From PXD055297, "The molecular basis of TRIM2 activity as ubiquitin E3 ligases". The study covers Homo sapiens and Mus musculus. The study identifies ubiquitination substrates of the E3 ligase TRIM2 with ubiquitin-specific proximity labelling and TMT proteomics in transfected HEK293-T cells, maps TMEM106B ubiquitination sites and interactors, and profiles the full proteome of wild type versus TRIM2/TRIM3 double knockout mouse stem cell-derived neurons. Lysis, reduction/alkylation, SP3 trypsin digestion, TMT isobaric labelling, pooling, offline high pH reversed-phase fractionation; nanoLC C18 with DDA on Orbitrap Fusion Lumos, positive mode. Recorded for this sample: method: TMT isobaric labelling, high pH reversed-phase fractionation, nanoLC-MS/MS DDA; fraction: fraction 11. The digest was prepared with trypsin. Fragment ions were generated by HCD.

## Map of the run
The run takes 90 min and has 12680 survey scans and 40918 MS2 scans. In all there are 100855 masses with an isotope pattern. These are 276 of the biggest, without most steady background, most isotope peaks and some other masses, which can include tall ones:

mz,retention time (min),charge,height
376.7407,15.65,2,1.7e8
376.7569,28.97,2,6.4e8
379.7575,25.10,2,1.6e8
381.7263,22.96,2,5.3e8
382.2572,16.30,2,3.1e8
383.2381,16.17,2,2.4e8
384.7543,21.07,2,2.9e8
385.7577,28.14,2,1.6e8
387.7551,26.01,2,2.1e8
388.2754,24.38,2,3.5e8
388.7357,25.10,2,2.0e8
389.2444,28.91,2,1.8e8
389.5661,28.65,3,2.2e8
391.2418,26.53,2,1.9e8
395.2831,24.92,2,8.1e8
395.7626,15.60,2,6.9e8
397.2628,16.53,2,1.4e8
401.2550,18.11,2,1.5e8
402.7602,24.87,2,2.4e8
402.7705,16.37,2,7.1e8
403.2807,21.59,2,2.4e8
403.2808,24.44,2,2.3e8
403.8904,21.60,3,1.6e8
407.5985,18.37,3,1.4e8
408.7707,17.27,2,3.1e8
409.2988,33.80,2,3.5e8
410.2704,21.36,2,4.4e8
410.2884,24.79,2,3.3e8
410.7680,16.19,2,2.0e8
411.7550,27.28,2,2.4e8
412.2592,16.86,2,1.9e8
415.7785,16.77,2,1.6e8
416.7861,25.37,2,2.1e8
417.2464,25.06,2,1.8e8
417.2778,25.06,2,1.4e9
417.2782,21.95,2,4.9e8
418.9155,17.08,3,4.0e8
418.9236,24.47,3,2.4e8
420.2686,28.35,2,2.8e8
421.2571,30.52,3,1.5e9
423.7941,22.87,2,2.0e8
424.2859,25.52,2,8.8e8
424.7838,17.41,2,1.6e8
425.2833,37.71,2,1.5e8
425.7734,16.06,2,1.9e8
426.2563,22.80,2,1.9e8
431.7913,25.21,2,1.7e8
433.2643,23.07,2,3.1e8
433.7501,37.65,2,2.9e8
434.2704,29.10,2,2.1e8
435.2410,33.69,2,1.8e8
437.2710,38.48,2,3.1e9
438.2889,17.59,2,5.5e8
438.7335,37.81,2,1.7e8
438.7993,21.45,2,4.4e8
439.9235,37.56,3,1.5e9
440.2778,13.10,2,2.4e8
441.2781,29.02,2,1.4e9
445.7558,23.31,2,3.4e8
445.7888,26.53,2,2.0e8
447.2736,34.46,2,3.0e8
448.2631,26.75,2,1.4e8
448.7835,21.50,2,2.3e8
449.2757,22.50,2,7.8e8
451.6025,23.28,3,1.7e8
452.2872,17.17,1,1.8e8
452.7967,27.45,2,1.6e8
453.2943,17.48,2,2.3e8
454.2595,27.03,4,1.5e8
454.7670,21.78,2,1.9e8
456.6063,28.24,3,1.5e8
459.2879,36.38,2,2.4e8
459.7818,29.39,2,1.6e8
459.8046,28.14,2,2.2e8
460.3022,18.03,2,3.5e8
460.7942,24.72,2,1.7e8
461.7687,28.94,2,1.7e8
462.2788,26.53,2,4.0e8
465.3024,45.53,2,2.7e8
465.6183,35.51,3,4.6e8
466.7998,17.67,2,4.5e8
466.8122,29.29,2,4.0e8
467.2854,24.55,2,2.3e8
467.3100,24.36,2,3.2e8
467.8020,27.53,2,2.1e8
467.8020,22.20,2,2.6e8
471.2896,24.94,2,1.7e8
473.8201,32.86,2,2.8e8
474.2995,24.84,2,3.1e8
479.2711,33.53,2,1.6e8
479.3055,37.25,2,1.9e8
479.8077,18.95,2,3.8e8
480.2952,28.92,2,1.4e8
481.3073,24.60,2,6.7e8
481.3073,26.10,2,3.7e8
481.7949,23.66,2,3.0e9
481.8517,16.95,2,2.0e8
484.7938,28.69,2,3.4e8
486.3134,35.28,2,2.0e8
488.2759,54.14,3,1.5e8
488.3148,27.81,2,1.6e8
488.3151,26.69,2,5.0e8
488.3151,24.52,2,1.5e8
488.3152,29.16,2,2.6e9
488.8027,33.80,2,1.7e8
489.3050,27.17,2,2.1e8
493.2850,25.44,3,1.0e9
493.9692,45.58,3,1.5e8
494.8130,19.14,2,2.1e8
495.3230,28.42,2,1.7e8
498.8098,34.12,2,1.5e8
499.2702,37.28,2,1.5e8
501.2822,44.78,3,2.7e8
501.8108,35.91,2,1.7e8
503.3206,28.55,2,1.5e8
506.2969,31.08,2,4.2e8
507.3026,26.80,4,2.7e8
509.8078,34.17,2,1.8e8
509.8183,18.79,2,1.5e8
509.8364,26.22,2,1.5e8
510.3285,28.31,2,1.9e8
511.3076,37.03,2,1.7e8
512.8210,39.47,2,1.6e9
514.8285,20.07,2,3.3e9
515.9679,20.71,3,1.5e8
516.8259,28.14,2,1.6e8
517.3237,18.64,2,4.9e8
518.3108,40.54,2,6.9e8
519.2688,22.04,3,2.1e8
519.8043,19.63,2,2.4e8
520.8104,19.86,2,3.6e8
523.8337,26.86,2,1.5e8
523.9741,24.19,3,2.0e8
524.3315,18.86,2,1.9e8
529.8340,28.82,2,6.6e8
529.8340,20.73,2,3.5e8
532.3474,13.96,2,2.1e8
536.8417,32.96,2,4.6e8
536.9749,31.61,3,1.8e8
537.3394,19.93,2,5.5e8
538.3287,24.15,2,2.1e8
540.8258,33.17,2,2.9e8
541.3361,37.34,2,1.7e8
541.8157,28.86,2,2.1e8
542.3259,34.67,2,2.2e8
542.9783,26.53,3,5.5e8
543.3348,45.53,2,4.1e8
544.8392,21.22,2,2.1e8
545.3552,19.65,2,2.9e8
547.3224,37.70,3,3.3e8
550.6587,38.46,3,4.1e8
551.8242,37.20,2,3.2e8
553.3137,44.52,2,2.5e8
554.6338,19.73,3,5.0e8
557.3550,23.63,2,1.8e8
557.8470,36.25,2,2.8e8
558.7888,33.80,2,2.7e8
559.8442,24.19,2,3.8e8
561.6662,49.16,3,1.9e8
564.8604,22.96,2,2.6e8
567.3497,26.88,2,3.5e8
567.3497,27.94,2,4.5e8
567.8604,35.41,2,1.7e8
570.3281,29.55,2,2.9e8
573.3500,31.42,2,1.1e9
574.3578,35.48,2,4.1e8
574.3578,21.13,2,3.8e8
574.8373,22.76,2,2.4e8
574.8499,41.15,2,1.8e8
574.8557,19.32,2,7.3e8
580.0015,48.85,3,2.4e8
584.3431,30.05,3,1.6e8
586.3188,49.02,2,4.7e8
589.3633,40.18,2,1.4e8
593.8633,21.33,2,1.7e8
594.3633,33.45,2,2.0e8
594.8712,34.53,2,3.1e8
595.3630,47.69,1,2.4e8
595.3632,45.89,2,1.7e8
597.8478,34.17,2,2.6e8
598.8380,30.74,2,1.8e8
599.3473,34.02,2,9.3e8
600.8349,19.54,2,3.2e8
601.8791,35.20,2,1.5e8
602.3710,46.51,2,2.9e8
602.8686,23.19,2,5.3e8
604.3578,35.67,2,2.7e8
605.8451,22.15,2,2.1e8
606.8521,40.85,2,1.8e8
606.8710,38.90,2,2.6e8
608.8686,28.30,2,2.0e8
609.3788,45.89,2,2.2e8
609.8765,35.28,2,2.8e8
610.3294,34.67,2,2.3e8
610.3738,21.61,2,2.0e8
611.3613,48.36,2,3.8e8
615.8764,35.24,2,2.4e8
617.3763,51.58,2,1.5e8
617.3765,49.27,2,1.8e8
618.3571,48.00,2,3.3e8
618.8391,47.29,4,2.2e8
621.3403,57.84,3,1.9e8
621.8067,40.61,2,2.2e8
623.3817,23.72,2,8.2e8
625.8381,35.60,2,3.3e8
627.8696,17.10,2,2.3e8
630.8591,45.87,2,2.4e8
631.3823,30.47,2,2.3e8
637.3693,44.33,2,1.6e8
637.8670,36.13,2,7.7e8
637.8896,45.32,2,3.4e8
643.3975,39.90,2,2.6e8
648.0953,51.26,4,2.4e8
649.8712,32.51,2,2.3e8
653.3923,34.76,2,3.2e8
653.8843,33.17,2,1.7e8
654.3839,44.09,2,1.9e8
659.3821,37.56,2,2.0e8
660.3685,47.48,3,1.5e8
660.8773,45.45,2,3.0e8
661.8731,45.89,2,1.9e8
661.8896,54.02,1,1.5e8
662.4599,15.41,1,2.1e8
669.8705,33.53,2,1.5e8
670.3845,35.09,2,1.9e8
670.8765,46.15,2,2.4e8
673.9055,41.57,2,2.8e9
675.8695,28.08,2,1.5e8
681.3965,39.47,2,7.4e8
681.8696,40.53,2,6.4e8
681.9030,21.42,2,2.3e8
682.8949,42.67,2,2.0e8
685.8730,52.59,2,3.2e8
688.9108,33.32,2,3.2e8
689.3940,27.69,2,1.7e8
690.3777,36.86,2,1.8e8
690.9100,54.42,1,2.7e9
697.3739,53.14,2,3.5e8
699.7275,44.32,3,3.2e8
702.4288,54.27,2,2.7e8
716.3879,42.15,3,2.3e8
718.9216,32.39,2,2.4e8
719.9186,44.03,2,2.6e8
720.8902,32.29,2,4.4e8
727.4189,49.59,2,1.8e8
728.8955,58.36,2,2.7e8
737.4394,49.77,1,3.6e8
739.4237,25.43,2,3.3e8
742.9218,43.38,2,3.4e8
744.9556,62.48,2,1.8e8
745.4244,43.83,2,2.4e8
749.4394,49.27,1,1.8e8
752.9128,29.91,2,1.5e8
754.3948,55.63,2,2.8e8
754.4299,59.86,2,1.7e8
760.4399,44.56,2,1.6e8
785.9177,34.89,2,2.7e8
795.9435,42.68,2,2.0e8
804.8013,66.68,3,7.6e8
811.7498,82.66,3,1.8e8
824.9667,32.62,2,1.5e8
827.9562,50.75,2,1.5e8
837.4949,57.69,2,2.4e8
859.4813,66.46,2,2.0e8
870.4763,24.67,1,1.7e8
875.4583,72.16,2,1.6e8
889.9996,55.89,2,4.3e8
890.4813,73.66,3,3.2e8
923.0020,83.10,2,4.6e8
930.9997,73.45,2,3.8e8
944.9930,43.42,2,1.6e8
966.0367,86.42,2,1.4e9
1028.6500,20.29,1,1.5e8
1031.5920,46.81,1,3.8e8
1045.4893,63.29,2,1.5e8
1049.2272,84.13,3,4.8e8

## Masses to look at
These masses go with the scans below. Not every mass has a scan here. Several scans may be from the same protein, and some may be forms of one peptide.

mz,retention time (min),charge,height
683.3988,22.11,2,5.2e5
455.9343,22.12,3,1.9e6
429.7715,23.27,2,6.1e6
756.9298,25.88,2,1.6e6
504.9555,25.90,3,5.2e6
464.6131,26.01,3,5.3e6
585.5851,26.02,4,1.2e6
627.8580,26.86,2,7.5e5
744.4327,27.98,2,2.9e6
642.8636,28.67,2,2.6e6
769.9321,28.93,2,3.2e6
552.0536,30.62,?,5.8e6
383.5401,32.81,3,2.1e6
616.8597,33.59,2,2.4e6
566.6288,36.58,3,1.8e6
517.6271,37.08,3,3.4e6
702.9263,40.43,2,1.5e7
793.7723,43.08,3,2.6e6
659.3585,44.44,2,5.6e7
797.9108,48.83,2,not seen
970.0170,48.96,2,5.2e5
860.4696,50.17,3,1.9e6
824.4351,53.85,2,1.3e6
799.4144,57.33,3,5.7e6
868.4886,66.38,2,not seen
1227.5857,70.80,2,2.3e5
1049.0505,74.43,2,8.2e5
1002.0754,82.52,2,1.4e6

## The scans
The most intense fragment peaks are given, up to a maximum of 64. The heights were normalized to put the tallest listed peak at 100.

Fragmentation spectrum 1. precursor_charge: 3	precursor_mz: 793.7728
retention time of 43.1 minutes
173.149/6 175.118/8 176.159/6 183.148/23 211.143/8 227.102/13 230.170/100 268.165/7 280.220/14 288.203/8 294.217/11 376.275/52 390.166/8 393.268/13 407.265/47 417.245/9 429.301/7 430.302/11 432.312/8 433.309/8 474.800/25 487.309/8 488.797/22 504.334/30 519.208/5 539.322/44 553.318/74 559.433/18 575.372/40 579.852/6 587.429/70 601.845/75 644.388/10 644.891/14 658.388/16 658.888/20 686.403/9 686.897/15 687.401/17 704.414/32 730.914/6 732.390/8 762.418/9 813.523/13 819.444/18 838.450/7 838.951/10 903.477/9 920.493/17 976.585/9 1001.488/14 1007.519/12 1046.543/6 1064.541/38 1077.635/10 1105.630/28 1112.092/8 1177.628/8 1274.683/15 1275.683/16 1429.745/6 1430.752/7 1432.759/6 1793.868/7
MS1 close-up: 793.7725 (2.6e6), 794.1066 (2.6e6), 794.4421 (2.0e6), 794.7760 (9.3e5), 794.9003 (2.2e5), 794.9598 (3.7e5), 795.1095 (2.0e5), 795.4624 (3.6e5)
Peak labels: y1 +K(tmt) 376.275, y2 +Q 504.334, y3 +A 575.372, y4 +E 704.414, y5 +D 819.444, y6 +T 920.493, y7 +S 1007.519, y8 +G 1064.541, y9 +I 1177.628, y10 +P 1274.683, b1 +(tmt)-K(tmt) 587.429, b1²⁺ 294.217, b3 +PE 813.523, b3²⁺ 407.265, b4 +Y 976.585, b4²⁺ 488.797, b5 +E 1105.630, b5²⁺ 553.318, b6²⁺ +P 601.845, b7²⁺ +I 658.388, b8²⁺ +G 686.897, b11²⁺ +STD 838.450, y2-NH3 487.309, y4-H2O 686.403, a1 559.433, a5 1077.635, int. PI-CO 183.148, int. PI 211.143, int. PE 227.102, int. PIG 268.165, int. PEY 390.166, int. PEYE 519.208, intact tag 230.170, b7²⁺ iso1 658.888, b8²⁺ iso1 687.401, b11²⁺ iso1 838.951, y10 iso1 1275.683
Assignment: (tmt)-K(tmt)PEYEPIGSTDEAQK(tmt)
Estimated probability: 0.99
Protein: ADP-ribosylation factor GTPase-activating protein 3 (Arfgap3, Q9D8S3)

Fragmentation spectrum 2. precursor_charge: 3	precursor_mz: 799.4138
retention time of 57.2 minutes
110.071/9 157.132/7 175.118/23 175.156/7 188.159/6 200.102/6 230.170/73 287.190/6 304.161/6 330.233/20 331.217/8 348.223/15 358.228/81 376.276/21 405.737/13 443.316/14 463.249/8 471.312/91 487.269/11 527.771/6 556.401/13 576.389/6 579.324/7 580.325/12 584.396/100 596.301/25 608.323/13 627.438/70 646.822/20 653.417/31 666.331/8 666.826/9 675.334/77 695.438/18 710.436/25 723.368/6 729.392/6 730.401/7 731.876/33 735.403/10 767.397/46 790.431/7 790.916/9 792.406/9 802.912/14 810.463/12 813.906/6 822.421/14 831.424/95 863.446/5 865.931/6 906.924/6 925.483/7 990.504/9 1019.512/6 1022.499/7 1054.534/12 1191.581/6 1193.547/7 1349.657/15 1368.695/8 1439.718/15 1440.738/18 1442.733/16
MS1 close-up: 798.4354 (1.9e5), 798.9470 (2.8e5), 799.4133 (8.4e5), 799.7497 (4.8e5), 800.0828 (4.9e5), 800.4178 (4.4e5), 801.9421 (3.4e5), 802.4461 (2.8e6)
Peak labels: y1 +R 175.118, y3 +K(tmt)Y 695.438, y3²⁺ 348.223, y4 +D 810.463, y4²⁺ 405.737, y5 +D 925.483, y5²⁺ 463.249, y6 +E 1054.534, y6²⁺ 527.771, y7²⁺ +H 596.301, y8²⁺ +T 646.822, y9 +G 1349.657, y9²⁺ 675.334, y10²⁺ +I 731.876, y11²⁺ +A 767.397, y12²⁺ +A 802.912, y13²⁺ +G 831.424, y14²⁺ +C(triox) 906.924, b1 +(tmt)-Q 358.228, b2 +L 471.312, b3 +L 584.396, b5 +C(triox)G 792.406, b6 +A 863.446, y9-H2O²⁺ 666.331, y9-NH3²⁺ 666.826, y10-NH3²⁺ 723.368, y13-H2O²⁺ 822.421, a1 330.233, a2 443.316, a3 556.401, int. GAA 200.102, H immonium 110.071, intact tag 230.170
Assignment: (tmt)-QLLC(triox)GAAIGTHEDDK(tmt)YR
Estimated probability: 0.90
Protein: Inosine-5'-monophosphate dehydrogenase 2 (Impdh2, P24547)

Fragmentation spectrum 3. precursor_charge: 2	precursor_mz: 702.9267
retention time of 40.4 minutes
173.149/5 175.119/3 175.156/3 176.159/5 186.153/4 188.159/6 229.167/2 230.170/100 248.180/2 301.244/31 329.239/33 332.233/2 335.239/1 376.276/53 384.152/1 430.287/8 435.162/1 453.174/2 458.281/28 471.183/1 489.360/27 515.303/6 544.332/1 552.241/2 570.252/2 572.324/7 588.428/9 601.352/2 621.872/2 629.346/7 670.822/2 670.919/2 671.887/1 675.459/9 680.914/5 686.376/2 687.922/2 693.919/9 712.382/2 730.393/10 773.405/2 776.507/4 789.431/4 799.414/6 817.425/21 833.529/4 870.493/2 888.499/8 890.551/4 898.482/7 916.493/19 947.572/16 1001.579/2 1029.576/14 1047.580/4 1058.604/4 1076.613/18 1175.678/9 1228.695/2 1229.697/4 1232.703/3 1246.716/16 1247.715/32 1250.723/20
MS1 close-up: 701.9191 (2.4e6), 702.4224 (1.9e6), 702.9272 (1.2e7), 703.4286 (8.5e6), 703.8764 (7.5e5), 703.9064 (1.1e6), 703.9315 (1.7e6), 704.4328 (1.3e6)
Peak labels: y1 +K(tmt) 376.276, y2 +I 489.360, y3 +V 588.428, y4 +S 675.459, y5 +T 776.507, y6 +G 833.529, y7 +G 890.551, y8 +G 947.572, y9 +E 1076.613, b1 +(tmt)-V 329.239, b2 +E 458.281, b3 +G 515.303, b4 +G 572.324, b5 +G 629.346, b6 +T 730.393, b7 +S 817.425, b8 +V 916.493, b9 +I 1029.576, y9-H2O 1058.604, b6-H2O 712.382, b7-H2O 799.414, b8-H2O 898.482, a1 301.244, a2 430.287, a4 544.332, a5 601.352, a7 789.431, a8 888.499, a9 1001.579, p-H2O²⁺ 693.919, intact tag 230.170
Assignment: (tmt)-VEGGGTSVIK(tmt)
Estimated probability: 0.99
Protein: Syndecan-1 (Sdc1, P18828)

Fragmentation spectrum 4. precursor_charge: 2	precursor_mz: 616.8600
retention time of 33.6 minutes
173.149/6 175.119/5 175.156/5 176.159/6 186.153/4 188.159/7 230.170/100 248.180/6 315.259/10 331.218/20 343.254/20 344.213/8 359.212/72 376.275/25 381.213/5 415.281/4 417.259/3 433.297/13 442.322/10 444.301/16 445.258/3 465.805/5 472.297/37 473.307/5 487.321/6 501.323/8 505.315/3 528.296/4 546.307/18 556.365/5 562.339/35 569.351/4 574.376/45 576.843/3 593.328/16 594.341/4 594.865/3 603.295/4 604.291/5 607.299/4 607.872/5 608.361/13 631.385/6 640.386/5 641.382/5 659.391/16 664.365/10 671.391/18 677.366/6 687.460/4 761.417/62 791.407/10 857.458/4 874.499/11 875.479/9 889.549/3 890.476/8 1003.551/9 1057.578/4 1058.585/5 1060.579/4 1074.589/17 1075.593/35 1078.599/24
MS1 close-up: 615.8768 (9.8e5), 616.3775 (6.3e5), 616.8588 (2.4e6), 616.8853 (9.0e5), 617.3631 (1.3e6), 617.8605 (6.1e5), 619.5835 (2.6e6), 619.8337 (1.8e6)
Peak labels: y1 +K(tmt) 376.275, y2 +G 433.297, y3 +C(cam) 593.328, y4 +A 664.365, y5 +P 761.417, y5²⁺ 381.213, y6 +L 874.499, b1 +(tmt)-E 359.212, b2 +L 472.297, b3 +P 569.351, b4 +A 640.386, a1 331.218, a2 444.301, intact tag 230.170
Assignment: (tmt)-ELPAC(cam)GK(tmt)
Estimated probability: 0.99
Protein: Histone-lysine N-methyltransferase, H3 lysine-36 specific (Nsd1, O88491)

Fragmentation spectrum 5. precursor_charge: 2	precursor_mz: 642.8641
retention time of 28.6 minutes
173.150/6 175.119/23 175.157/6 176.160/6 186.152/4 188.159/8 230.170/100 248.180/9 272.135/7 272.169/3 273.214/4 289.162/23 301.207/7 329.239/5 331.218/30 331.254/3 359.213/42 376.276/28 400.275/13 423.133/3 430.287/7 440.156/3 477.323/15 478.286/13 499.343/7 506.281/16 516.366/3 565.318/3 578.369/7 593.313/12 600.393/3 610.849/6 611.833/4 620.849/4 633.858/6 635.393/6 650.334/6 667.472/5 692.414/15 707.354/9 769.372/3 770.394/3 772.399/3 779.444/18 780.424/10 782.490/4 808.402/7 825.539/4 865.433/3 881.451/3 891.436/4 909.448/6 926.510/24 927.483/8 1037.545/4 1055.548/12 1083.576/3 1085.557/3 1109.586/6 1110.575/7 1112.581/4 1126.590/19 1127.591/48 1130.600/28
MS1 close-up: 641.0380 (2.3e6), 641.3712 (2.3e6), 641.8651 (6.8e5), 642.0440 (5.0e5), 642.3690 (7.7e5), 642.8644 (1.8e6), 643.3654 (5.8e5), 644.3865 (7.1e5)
Peak labels: y1 +K(tmt) 376.276, y2 +T 477.323, y3 +T 578.369, y4 +G 635.393, y5 +G 692.414, y6 +S 779.444, y7 +F 926.510, b1 +(tmt)-E 359.213, b2 +F 506.281, b3 +S 593.313, b4 +G 650.334, b5 +G 707.354, b6 +T 808.402, b7 +T 909.448, b7-H2O 891.436, a1 331.218, a2 478.286, a3 565.318, a7 881.451, p-H2O²⁺ 633.858, intact tag 230.170
Assignment: (tmt)-EFSGGTTK(tmt)
Estimated probability: 0.99
Protein: Histone-lysine N-methyltransferase, H3 lysine-36 specific (Nsd1, O88491)

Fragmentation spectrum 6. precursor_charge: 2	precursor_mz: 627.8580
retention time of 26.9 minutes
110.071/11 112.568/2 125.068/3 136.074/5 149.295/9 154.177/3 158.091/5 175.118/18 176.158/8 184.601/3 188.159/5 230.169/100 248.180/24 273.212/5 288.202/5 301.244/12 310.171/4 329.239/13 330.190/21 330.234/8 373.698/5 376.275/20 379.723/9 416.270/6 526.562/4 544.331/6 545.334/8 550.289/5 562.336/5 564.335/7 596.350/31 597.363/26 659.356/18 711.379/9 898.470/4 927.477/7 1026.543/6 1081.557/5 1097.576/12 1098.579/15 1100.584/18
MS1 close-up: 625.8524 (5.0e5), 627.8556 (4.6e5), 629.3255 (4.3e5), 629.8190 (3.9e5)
Peak labels: y1 +K(tmt) 376.275, y3 +GY 596.350, y4 +D 711.379, b1 +(tmt)-V 329.239, b3 +NT 544.331, b4 +D 659.356, a1 301.244, Y immonium 136.074, intact tag 230.169
Assignment: (tmt)-VNTDGYK(tmt)
Estimated probability: 0.30
Protein: Caspase recruitment domain-containing protein 14 (CARD14, Q9BXL6, Homo sapiens), if the peptide is right

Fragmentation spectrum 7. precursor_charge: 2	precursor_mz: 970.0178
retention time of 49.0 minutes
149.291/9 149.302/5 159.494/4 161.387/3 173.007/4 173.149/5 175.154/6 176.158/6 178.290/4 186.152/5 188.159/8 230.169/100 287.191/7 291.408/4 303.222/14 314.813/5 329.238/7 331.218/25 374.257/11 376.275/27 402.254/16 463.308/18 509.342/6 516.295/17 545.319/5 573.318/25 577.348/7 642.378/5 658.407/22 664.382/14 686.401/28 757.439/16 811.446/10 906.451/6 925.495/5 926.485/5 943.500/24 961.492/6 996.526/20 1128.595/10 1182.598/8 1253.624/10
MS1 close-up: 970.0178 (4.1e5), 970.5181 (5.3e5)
Peak labels: y1 +K(tmt) 376.275, y2 +S 463.308, y3 +N 577.348, y4 +S 664.382, y5 +F 811.446, y6 +N 925.495, y7 +A 996.526, y9 +AD 1182.598, y10 +A 1253.624, b1 +(tmt)-T 331.218, b2 +A 402.254, b3 +N 516.295, b4 +G 573.318, b5 +L 686.401, b6 +A 757.439, b8 +AD 943.500, b10 +AN 1128.595, b8-NH3 926.485, a1 303.222, a2 374.257, a5 658.407, p-NH3²⁺ 961.492, intact tag 230.169
Assignment: (tmt)-TANGLAADANFSNSK(tmt)
Estimated probability: 0.99
Protein: Leucine zipper protein 1 (Luzp1, Q8R4U7)

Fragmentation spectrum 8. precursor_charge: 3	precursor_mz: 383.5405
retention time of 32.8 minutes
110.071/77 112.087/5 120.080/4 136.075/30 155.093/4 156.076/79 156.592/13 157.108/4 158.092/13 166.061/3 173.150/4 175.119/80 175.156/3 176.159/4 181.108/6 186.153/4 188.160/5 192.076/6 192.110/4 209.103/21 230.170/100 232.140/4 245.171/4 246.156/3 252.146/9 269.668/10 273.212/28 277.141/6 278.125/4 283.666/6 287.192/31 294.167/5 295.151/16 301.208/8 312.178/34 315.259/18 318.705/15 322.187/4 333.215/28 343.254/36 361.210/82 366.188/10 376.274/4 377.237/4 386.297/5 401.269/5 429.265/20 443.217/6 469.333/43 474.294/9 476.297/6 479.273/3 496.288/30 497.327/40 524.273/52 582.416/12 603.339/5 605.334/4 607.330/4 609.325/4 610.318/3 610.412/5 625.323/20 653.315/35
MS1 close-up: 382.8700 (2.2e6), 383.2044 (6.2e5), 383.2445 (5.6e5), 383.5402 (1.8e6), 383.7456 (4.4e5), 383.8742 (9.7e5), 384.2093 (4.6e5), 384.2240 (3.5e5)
Peak labels: y1 +R 175.119, y2 +H 312.178, y2²⁺ 156.592, y3²⁺ +A 192.110, b1 +(tmt)-M 361.210, b2 +Y 524.273, b3 +E 653.315, y1-H2O 157.108, y1-NH3 158.092, y2-H2O 294.167, y2-NH3 295.151, y3-NH3 366.188, y4-NH3 479.273, y5-H2O 607.330, a1 333.215, a3 625.323, int. AH-CO 181.108, int. AH 209.103, int. LAH 322.187, H immonium 110.071, R-NH3 immonium 112.087, Y immonium 136.075, intact tag 230.170
Assignment: (tmt)-MYELAHR
Estimated probability: 0.95
Protein: mRNA export factor GLE1 (Gle1, Q8R322)

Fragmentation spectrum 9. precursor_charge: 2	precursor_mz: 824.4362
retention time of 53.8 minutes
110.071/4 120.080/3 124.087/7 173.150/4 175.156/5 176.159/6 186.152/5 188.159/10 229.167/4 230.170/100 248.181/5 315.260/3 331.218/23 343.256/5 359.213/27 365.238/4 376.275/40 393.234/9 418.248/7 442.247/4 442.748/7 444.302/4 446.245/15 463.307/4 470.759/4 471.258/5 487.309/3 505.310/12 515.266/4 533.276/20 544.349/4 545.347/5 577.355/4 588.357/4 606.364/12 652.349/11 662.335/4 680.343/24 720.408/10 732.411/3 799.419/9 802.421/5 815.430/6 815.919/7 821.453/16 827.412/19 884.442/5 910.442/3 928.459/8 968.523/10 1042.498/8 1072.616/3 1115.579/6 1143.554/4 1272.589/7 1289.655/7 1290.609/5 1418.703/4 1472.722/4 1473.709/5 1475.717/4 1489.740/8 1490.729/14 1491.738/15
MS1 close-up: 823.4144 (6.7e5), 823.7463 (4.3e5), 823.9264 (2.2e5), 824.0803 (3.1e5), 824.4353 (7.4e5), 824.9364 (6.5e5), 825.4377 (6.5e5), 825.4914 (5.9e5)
Peak labels: y1 +K(tmt) 376.275, y3 +TE 606.364, y4 +N 720.408, y5 +T 821.453, y6 +F 968.523, y7 +F 1115.579, y9 +SS 1289.655, b1 +(tmt)-E 359.213, b2 +S 446.245, b3 +S 533.276, b4 +F 680.343, b5 +F 827.412, b6 +T 928.459, b7 +N 1042.498, b8 +T 1143.554, b9 +E 1272.589, y2-H2O 487.309, y3-H2O 588.357, b3-H2O 515.266, b4-H2O 662.335, b6-H2O 910.442, a1 331.218, a2 418.248, a4 652.349, a5 799.419, p-H2O²⁺ 815.430, p-NH3²⁺ 815.919, F immonium 120.080, intact tag 230.170
Assignment: (tmt)-ESSFFTNTEK(tmt)
Estimated probability: 0.99
Protein: Kinesin-like protein KIF15 (Kif15, Q6P9L6)

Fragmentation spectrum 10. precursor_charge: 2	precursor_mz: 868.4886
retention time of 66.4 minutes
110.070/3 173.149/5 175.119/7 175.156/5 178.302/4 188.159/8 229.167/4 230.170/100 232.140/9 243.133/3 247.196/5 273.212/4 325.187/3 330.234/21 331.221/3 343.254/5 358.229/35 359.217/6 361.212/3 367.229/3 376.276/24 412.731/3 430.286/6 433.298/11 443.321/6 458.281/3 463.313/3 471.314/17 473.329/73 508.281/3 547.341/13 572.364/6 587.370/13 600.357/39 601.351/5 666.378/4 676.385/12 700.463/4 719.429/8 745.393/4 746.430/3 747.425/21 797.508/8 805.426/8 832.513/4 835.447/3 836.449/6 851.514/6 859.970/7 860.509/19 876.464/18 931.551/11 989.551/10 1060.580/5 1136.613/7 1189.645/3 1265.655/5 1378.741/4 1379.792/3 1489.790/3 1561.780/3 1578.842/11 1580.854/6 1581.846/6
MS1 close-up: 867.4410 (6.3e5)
Peak labels: y1 +K(tmt) 376.276, y2 +G 433.298, y3 +N 547.341, y4 +E 676.385, y5 +E 805.426, y6 +A 876.464, y7 +L 989.551, y8 +F 1136.613, y9 +E 1265.655, y10 +L 1378.741, b1 +(tmt)-Q 358.229, b2 +L 471.314, b3 +E 600.357, b4 +F 747.425, b5 +L 860.509, b6 +A 931.551, b7 +E 1060.580, a1 330.234, a2 443.321, a3 572.364, a4 719.429, a5 832.513, p-NH3²⁺ 859.970, int. LE 243.133, intact tag 230.170
Assignment: (tmt)-QLEFLAEENGK(tmt)
Estimated probability: 0.99
Protein: Kinesin-like protein KIF15 (Kif15, Q6P9L6)

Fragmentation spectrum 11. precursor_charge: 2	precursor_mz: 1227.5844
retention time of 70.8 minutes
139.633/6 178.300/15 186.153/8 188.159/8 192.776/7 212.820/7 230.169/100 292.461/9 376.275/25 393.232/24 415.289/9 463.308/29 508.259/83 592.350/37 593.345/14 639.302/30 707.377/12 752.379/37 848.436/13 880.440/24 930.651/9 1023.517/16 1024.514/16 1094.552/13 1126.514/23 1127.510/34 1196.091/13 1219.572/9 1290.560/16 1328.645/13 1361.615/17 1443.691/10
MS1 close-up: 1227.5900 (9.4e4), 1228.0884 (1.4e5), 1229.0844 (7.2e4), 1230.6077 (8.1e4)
Peak labels: y1 +K(tmt) 376.275, y2 +S 463.308, y3 +E 592.350, y4 +D 707.377, y7 +STQ 1023.517, y8 +A 1094.552, y10 +YA 1328.645, y11 +D 1443.691, b1 +(tmt)-Y 393.232, b2 +D 508.259, b3 +M 639.302, b4 +L 752.379, b5 +Q 880.440, b7 +MD 1126.514, intact tag 230.169, y7 iso1 1024.514
Assignment: (tmt)-YDMLQMDYAASTQDESK(tmt)
Estimated probability: 0.99
Protein: Poly [ADP-ribose] polymerase 2 (Parp2, O88554)

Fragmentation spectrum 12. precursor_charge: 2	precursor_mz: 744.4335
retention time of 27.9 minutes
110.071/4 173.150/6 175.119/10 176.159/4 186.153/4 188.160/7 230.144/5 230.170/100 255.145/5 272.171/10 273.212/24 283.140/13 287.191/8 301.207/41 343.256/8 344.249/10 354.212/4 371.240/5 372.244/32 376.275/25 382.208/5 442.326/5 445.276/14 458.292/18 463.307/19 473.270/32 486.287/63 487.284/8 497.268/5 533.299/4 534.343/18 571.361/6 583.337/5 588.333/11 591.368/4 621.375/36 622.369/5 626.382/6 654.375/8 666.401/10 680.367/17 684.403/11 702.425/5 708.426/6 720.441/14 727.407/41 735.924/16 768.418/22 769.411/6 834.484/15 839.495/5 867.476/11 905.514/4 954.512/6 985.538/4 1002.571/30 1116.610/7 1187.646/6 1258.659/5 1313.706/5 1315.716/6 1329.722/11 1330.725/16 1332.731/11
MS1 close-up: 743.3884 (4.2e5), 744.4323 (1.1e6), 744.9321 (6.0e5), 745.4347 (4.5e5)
Peak labels: y1 +K(tmt) 376.275, y2 +S 463.307, y3 +A 534.343, y4 +S 621.375, y5 +V 720.441, y6 +N 834.484, y7 +A 905.514, y8 +P 1002.571, y9 +N 1116.610, y10 +A 1187.646, b1 +(tmt)-A 301.207, b2 +A 372.244, b3 +N 486.287, b4 +P 583.337, b5 +A 654.375, b6 +N 768.418, b7 +V 867.476, b8 +S 954.512, y5-H2O 702.425, y8-NH3 985.538, a1 273.212, a2 344.249, a3 458.292, a5 626.382, a7 839.495, p-NH3²⁺ 735.924, int. ANP 283.140, int. PANV 382.208, intact tag 230.170
Assignment: (tmt)-AANPANVSASK(tmt)
Estimated probability: 0.99
Protein: Histone-lysine N-methyltransferase, H3 lysine-36 specific (Nsd1, O88491)

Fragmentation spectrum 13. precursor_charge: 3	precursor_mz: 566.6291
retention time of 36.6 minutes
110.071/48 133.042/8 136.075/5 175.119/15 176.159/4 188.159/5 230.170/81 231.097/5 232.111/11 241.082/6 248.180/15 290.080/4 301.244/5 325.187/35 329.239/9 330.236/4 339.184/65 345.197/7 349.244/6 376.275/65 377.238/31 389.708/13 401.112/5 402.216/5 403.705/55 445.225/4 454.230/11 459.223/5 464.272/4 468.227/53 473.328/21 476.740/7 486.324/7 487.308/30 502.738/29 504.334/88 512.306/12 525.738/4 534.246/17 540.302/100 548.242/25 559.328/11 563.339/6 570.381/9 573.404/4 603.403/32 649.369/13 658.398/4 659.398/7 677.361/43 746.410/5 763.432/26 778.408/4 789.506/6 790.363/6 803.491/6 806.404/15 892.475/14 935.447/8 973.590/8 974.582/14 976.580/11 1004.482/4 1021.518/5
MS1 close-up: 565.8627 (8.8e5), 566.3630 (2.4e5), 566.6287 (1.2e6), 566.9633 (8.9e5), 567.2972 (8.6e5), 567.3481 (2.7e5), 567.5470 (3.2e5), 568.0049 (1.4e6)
Peak labels: y1 +K(tmt) 376.275, y2 +Q 504.334, y3 +V 603.403, y4 +C(cam) 763.432, y5 +E 892.475, y6 +E 1021.518, b1 +(tmt)-F 377.238, b2 +Y 540.302, b3 +H 677.361, b3²⁺ 339.184, b4 +E 806.404, b4²⁺ 403.705, b5 +E 935.447, b5²⁺ 468.227, b6²⁺ +C(cam) 548.242, y2-H2O 486.324, y2-NH3 487.308, y4-NH3 746.410, b5-H2O²⁺ 459.223, a1 349.244, a2 512.306, a3 649.369, a4 778.408, int. EC(cam) 290.080, H immonium 110.071, C(cam) immonium 133.042, Y immonium 136.075, intact tag 230.170
Assignment: (tmt)-FYHEEC(cam)VQK(tmt)
Estimated probability: 0.99
Protein: Histone-lysine N-methyltransferase, H3 lysine-36 specific (Nsd1, O88491)

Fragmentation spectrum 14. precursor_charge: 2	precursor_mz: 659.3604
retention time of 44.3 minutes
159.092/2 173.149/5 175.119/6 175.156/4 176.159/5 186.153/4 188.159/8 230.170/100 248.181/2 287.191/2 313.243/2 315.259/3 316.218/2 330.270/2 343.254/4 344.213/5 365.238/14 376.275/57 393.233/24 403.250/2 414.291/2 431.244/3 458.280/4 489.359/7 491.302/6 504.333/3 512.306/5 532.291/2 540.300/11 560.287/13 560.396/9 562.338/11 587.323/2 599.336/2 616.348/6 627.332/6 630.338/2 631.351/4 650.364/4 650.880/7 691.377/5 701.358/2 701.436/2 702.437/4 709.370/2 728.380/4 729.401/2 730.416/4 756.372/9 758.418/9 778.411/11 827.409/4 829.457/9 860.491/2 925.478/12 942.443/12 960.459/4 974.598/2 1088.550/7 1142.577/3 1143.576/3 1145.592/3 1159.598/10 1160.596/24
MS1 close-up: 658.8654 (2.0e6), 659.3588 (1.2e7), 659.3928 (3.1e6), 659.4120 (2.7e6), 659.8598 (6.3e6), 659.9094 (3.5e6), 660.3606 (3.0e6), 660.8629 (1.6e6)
Peak labels: y1 +K(tmt) 376.275, y2 +D 491.302, y3 +A 562.338, y4 +E 691.377, y5 +S 778.411, y6 +F 925.478, b1 +(tmt)-Y 393.233, b2 +F 540.300, b3 +S 627.332, b4 +E 756.372, b5 +A 827.409, b6 +D 942.443, a1 365.238, a2 512.306, a3 599.336, a4 728.380, intact tag 230.170
Assignment: (tmt)-YFSEADK(tmt)
Estimated probability: 0.99
Protein: Inosine-5'-monophosphate dehydrogenase 2 (Impdh2, P24547)

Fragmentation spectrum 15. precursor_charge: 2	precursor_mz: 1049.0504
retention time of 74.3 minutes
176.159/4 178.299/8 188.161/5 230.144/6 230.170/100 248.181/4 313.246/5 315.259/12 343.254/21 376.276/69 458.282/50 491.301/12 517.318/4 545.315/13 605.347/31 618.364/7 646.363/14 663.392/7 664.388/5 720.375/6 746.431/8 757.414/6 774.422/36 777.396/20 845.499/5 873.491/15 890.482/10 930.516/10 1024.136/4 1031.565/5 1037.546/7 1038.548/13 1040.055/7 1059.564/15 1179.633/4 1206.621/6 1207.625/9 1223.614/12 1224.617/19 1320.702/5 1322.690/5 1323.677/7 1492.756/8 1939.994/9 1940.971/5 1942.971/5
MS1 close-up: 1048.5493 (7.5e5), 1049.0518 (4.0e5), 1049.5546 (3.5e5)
Peak labels: no ion series assigned
Assignment: no reliable match
Seems to contain ions of: (tmt)-LDSTQVGEFLGDNDK(tmt), 2+, precursor 1048.55. Ions: y1 376.276, b2 458.282, y2 491.301, b3 545.315, y3 605.347, b4 646.363, y4 720.375, b5 774.422, y5 777.396, b6 873.491, y6 890.482, y7 1037.546, b9 1206.621, y9 1223.614

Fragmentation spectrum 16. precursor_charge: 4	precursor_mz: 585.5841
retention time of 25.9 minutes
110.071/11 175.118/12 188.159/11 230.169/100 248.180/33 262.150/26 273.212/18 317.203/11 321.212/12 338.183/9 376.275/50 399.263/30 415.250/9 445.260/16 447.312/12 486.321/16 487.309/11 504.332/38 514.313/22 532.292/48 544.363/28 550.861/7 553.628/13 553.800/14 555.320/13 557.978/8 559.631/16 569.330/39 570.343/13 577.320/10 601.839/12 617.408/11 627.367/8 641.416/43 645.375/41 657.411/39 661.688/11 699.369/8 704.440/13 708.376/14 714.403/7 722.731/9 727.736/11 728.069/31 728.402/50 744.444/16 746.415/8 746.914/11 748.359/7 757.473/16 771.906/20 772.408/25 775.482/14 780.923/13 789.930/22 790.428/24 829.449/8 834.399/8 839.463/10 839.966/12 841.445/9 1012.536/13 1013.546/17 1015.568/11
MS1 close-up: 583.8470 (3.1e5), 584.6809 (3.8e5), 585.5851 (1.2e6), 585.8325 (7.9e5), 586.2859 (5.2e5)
Peak labels: y1 +K(tmt) 376.275, y2 +A 447.312, y3 +P 544.363, y4 +P 641.416, y4²⁺ 321.212, y5²⁺ +R 399.263, y8²⁺ +PQD 569.330, b1 +(tmt)-S 317.203, b2 +Q 445.260, b3 +S 532.292, b4 +L 645.375, b5 +V 744.444, b9²⁺ 601.839, b12²⁺ +PQD 771.906, y11-NH3²⁺ 746.415, y12-NH3²⁺ 789.930, y13-NH3²⁺ 839.463, b4-H2O 627.367, b13-NH3²⁺ 841.445, intact tag 230.169, y11-NH3²⁺ iso1 746.914, b12²⁺ iso1 772.408, y12-NH3²⁺ iso1 790.428, y13-NH3²⁺ iso1 839.966
Assignment: (tmt)-SQSLVSSQRPQDRPPAK(tmt)
Estimated probability: 0.99
Protein: Histone-lysine N-methyltransferase, H3 lysine-36 specific (Nsd1, O88491)

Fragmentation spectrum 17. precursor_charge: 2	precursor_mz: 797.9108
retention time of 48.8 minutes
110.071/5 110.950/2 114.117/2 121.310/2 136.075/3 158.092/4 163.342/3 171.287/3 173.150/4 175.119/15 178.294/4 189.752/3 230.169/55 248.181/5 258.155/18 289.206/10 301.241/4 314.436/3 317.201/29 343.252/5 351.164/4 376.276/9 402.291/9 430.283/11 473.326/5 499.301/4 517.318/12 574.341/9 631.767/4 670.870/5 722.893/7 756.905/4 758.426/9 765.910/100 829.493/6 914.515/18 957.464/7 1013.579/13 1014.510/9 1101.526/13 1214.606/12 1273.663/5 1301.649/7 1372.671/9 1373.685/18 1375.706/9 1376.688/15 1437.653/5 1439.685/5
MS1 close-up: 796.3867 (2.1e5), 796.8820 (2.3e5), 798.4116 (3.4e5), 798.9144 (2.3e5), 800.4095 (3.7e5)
Peak labels: y1 +R 175.119, b1 +(tmt)-S 317.201, b2 +I 430.283, b3 +S 517.318, b4 +G 574.341, b6 +PS 758.426, b8 +VG 914.515, b9 +V 1013.579, b11 +ME 1273.663, y1-NH3 158.092, y2-CH4SO 258.155, b3-H2O 499.301, a1 289.206, a2 402.291, p-CH4SO²⁺ 765.910, intact tag 230.169
Assignment: (tmt)-SISGPSVGVMEM(ox)R
Estimated probability: 0.85
Close rivals: (tmt)-SISGPSVGVM(ox)EMR - 0.15
Localization is not certain.
Protein: Nucleoporin NUP35 (Nup35, Q8R4R6)

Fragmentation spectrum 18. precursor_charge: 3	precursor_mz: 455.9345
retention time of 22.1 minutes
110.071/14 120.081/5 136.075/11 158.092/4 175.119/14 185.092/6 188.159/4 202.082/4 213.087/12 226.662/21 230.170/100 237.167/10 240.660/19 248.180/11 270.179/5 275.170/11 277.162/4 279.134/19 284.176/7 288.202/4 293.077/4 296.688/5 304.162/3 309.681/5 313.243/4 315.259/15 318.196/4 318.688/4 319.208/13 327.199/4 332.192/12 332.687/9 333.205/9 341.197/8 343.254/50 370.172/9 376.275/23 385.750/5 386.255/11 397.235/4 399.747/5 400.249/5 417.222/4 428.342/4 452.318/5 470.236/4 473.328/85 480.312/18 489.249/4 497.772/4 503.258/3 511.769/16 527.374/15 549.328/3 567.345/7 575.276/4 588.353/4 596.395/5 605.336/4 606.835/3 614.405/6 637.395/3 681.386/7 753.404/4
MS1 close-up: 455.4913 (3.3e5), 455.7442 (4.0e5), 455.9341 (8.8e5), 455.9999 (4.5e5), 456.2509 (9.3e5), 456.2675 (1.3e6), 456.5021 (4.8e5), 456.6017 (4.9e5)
Peak labels: y1 +K(tmt) 376.275, y2 +P 473.328, y2²⁺ 237.167, y3 +D 588.353, b1 +(tmt)-L 343.254, b2 +H 480.312, b2²⁺ 240.660, b3 +S 567.345, b3²⁺ 284.176, b4 +N 681.386, b4²⁺ 341.197, b3-H2O 549.328, b3-H2O²⁺ 275.170, b4-H2O²⁺ 332.192, b4-NH3²⁺ 332.687, a1 315.259, a2 452.318, int. PD-CO 185.092, int. SN 202.082, int. PD 213.087, H immonium 110.071, intact tag 230.170
Assignment: (tmt)-LHSNPDPK(tmt)
Estimated probability: 0.99
Protein: Kinesin-like protein KIF15 (Kif15, Q6P9L6)

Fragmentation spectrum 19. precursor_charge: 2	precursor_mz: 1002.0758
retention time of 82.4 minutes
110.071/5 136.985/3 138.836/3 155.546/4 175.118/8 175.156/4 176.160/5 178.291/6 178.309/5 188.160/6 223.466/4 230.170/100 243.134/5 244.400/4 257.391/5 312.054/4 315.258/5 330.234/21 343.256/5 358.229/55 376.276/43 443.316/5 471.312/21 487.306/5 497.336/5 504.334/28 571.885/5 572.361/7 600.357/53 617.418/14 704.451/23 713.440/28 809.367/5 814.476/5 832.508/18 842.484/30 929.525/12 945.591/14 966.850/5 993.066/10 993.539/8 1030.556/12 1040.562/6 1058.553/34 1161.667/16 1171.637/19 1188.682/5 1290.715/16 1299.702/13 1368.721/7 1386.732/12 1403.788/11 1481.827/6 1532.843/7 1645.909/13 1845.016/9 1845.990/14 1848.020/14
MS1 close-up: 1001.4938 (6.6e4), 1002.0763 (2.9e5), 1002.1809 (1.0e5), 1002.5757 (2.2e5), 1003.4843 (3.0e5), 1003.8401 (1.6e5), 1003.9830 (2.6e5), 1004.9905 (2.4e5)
Peak labels: y1 +K(tmt) 376.276, y2 +Q 504.334, y3 +L 617.418, y4 +S 704.451, y5 +Q 832.508, y6 +L 945.591, y8 +SE 1161.667, y9 +E 1290.715, y10 +L 1403.788, y11 +E 1532.843, y12 +L 1645.909, b1 +(tmt)-Q 358.229, b2 +L 471.312, b3 +E 600.357, b4 +L 713.440, b5 +E 842.484, b6 +S 929.525, b7 +E 1058.553, b8 +L 1171.637, b9 +Q 1299.702, b10 +S 1386.732, y2-NH3 487.306, b10-H2O 1368.721, a1 330.234, a2 443.316, a3 572.361, a7 1030.556, p-H2O²⁺ 993.066, int. LE 243.134, intact tag 230.170
Assignment: (tmt)-QLELESELQSLQK(tmt)
Estimated probability: 0.99
Protein: Kinesin-like protein KIF15 (Kif15, Q6P9L6)

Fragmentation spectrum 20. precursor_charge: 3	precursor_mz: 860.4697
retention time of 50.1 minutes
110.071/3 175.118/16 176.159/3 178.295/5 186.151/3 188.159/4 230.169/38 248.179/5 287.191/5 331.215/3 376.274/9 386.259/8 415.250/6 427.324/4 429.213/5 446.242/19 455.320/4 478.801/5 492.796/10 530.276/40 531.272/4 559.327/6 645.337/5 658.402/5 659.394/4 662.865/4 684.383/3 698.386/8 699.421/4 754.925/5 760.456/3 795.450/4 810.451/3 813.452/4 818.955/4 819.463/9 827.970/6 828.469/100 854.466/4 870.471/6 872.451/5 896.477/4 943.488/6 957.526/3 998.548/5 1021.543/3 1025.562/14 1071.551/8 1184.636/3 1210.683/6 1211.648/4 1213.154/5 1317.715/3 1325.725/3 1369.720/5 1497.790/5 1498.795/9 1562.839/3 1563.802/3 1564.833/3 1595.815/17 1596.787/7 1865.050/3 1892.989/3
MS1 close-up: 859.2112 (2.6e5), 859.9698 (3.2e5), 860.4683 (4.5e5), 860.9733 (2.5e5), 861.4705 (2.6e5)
Peak labels: y1 +R 175.118, y6 645.337, y8 +LN 872.451, y9 +A 943.488, y10 +Q 1071.551, y11 +I 1184.636, y13 +NA 1369.720, y15 +PE 1595.815, y17²⁺ +PK(tmt) 1025.562, b1 +(tmt)-G 287.191, b2 +Q 415.250, b3 +D 530.276, b5²⁺ +PK(tmt) 492.796, b7 +PE 1210.683, b8²⁺ +N 662.865, b9²⁺ +A 698.386, b10²⁺ +I 754.925, b11²⁺ +Q 818.955, b12²⁺ +A 854.466, y4-NH3 429.213, b11-NH3²⁺ 810.451, int. PK(tmt)PEN 795.450, intact tag 230.169
Assignment: (tmt)-GQDPK(tmt)PENAIQALNQAPSSR
Estimated probability: 0.99
Protein: Histone-lysine N-methyltransferase, H3 lysine-36 specific (Nsd1, O88491)

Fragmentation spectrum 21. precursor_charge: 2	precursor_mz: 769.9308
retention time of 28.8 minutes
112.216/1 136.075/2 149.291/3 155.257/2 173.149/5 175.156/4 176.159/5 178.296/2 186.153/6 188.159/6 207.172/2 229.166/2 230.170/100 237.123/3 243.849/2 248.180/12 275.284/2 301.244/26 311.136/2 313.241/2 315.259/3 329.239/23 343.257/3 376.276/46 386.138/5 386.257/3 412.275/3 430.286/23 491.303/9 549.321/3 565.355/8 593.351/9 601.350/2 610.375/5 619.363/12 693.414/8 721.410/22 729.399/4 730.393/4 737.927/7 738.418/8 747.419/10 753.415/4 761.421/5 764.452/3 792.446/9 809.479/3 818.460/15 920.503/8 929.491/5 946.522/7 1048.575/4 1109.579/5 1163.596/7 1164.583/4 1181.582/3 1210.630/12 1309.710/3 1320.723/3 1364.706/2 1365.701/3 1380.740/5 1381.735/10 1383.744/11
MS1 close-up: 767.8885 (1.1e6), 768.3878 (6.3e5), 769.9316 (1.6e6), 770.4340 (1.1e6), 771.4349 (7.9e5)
Peak labels: y1 +K(tmt) 376.276, y2 +D 491.303, y3 +Q 619.363, y4 +Q 747.419, y5 +A 818.460, y6 +Q 946.522, y7 +Y 1109.579, y8 +T 1210.630, b1 +(tmt)-V 329.239, b2 +T 430.286, b3 +Y 593.351, b4 +Q 721.410, b5 +A 792.446, b6 +Q 920.503, b7 +Q 1048.575, b8 +D 1163.596, y3-H2O 601.350, y4-NH3 730.393, y6-NH3 929.491, b2-H2O 412.275, a1 301.244, a3 565.355, a4 693.414, a5 764.452, p-NH3²⁺ 761.421, Y immonium 136.075, intact tag 230.170
Assignment: (tmt)-VTYQAQQDK(tmt)
Estimated probability: 0.99
Protein: Microsomal triglyceride transfer protein large subunit (Mttp, O08601)

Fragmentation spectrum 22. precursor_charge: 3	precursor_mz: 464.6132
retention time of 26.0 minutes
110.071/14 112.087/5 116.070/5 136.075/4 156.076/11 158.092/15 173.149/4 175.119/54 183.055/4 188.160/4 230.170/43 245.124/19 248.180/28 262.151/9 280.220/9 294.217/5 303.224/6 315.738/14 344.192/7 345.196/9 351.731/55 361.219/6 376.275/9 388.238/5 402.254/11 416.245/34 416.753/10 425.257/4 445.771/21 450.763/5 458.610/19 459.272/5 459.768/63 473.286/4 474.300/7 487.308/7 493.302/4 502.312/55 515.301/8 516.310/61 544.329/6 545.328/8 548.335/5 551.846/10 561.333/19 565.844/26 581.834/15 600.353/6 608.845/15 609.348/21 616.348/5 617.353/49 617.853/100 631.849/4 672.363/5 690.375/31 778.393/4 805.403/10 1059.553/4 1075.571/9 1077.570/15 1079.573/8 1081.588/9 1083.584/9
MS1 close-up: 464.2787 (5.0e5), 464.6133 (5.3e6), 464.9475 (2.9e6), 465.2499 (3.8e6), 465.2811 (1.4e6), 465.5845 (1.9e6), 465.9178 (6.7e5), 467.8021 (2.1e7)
Peak labels: y1 +R 175.119, y2 +S 262.151, y3 +V 361.219, y4 +L 474.300, y5 +S 561.333, y6 +E 690.375, y7 +D 805.403, b1²⁺ +(tmt)-K(tmt) 294.217, b2²⁺ +D 351.731, b4²⁺ +ES 459.768, b5²⁺ +L 516.310, b6²⁺ +V 565.844, y1-NH3 158.092, y2-NH3 245.124, y3-NH3 344.192, y6-H2O 672.363, b4-H2O²⁺ 450.763, b7-H2O²⁺ 600.353, p-H2O³⁺ 458.610, R-NH3 immonium 112.087, intact tag 230.170
Assignment: (tmt)-K(tmt)DESLVSR
Estimated probability: 0.99
Protein: Nucleoporin NUP35 (Nup35, Q8R4R6)

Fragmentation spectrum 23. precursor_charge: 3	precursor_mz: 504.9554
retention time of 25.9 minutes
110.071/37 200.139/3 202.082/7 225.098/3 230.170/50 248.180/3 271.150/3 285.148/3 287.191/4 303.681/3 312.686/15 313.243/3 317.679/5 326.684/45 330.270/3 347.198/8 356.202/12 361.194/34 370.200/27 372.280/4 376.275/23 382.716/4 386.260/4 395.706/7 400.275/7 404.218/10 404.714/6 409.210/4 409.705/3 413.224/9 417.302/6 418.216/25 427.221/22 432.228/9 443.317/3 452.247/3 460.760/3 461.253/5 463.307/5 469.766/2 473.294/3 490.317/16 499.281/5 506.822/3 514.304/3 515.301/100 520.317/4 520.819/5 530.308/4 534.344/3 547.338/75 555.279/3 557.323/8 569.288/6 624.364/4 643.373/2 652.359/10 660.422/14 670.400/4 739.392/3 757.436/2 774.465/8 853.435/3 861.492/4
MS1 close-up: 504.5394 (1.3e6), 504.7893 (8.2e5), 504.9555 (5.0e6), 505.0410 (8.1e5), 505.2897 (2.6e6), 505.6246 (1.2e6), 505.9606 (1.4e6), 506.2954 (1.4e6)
Peak labels: y1 +K(tmt) 376.275, y2 +N 490.317, y3 +G 547.338, y4 +I 660.422, y5 +N 774.465, y6 +S 861.492, b1 +(tmt)-G 287.191, b2 +I 400.275, b3 +D 515.301, b4 +H 652.359, b4²⁺ 326.684, b5 +S 739.392, b5²⁺ 370.200, b6 +N 853.435, b6²⁺ 427.221, y2-NH3 473.294, y3-NH3 530.308, y5-NH3 757.436, b4-H2O²⁺ 317.679, b5-H2O²⁺ 361.194, b6-H2O²⁺ 418.216, a2 372.280, a4 624.364, p-NH3³⁺ 499.281, int. SN 202.082, int. HS 225.098, H immonium 110.071, intact tag 230.170
Assignment: (tmt)-GIDHSNIGNK(tmt)
Estimated probability: 0.99
Protein: RNA-binding protein 5 (Rbm5, Q91YE7)

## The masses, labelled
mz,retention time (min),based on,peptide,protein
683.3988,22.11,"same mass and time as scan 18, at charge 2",(tmt)-LHSNPDPK(tmt),Kif15
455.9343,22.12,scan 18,(tmt)-LHSNPDPK(tmt),Kif15
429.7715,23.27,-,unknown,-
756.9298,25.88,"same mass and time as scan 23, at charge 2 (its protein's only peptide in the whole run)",(tmt)-GIDHSNIGNK(tmt),Rbm5 (rests on one peptide)
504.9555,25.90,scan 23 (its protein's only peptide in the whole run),(tmt)-GIDHSNIGNK(tmt),Rbm5 (rests on one peptide)
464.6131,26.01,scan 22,(tmt)-K(tmt)DESLVSR,Nup35
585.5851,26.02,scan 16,(tmt)-SQSLVSSQRPQDRPPAK(tmt),Nsd1
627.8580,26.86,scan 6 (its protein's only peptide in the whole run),(tmt)-VNTDGYK(tmt) (only a guess),"CARD14, if the peptide is right (rests on one peptide)"
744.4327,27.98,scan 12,(tmt)-AANPANVSASK(tmt),Nsd1
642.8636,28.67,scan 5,(tmt)-EFSGGTTK(tmt),Nsd1
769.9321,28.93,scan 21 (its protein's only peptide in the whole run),(tmt)-VTYQAQQDK(tmt),Mttp (rests on one peptide)
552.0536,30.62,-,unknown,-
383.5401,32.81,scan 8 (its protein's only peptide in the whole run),(tmt)-MYELAHR,Gle1 (rests on one peptide)
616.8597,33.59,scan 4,(tmt)-ELPAC(cam)GK(tmt),Nsd1
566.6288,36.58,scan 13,(tmt)-FYHEEC(cam)VQK(tmt),Nsd1
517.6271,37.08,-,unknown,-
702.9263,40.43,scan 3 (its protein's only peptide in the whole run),(tmt)-VEGGGTSVIK(tmt),Sdc1 (rests on one peptide)
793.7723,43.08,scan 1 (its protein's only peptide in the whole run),(tmt)-K(tmt)PEYEPIGSTDEAQK(tmt),Arfgap3 (rests on one peptide)
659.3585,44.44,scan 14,(tmt)-YFSEADK(tmt),Impdh2
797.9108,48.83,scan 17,(tmt)-SISGPSVGVMEM(ox)R (site uncertain),Nup35
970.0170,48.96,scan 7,(tmt)-TANGLAADANFSNSK(tmt),Luzp1
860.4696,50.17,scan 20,(tmt)-GQDPK(tmt)PENAIQALNQAPSSR,Nsd1
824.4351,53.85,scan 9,(tmt)-ESSFFTNTEK(tmt),Kif15
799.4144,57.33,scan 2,(tmt)-QLLC(triox)GAAIGTHEDDK(tmt)YR,Impdh2
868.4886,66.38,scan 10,(tmt)-QLEFLAEENGK(tmt),Kif15
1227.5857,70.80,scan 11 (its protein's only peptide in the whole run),(tmt)-YDMLQMDYAASTQDESK(tmt),Parp2 (rests on one peptide)
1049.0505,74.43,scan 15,unknown,-
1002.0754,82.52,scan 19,(tmt)-QLELESELQSLQK(tmt),Kif15

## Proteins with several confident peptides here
- Scans 2 and 14: 2 peptides of Inosine-5'-monophosphate dehydrogenase 2 (Impdh2, P24547). These scans cover residues 243-259 and 430-436 of its 514 residues.
- Scans 4, 5, 12, 13, 16 and 20: 6 peptides of Histone-lysine N-methyltransferase, H3 lysine-36 specific (Nsd1, O88491). These scans cover residues 900-906, 1354-1361, 1512-1520, 1543-1553, 2204-2220 and 2561-2580 of its 2588 residues.
- Scans 9, 10, 18 and 19: 4 peptides of Kinesin-like protein KIF15 (Kif15, Q6P9L6). These scans cover residues 61-68, 574-583, 613-625 and 1332-1342 of its 1387 residues.
- Scans 17 and 22: 2 peptides of Nucleoporin NUP35 (Nup35, Q8R4R6). These scans cover residues 53-65 and 310-317 of its 325 residues.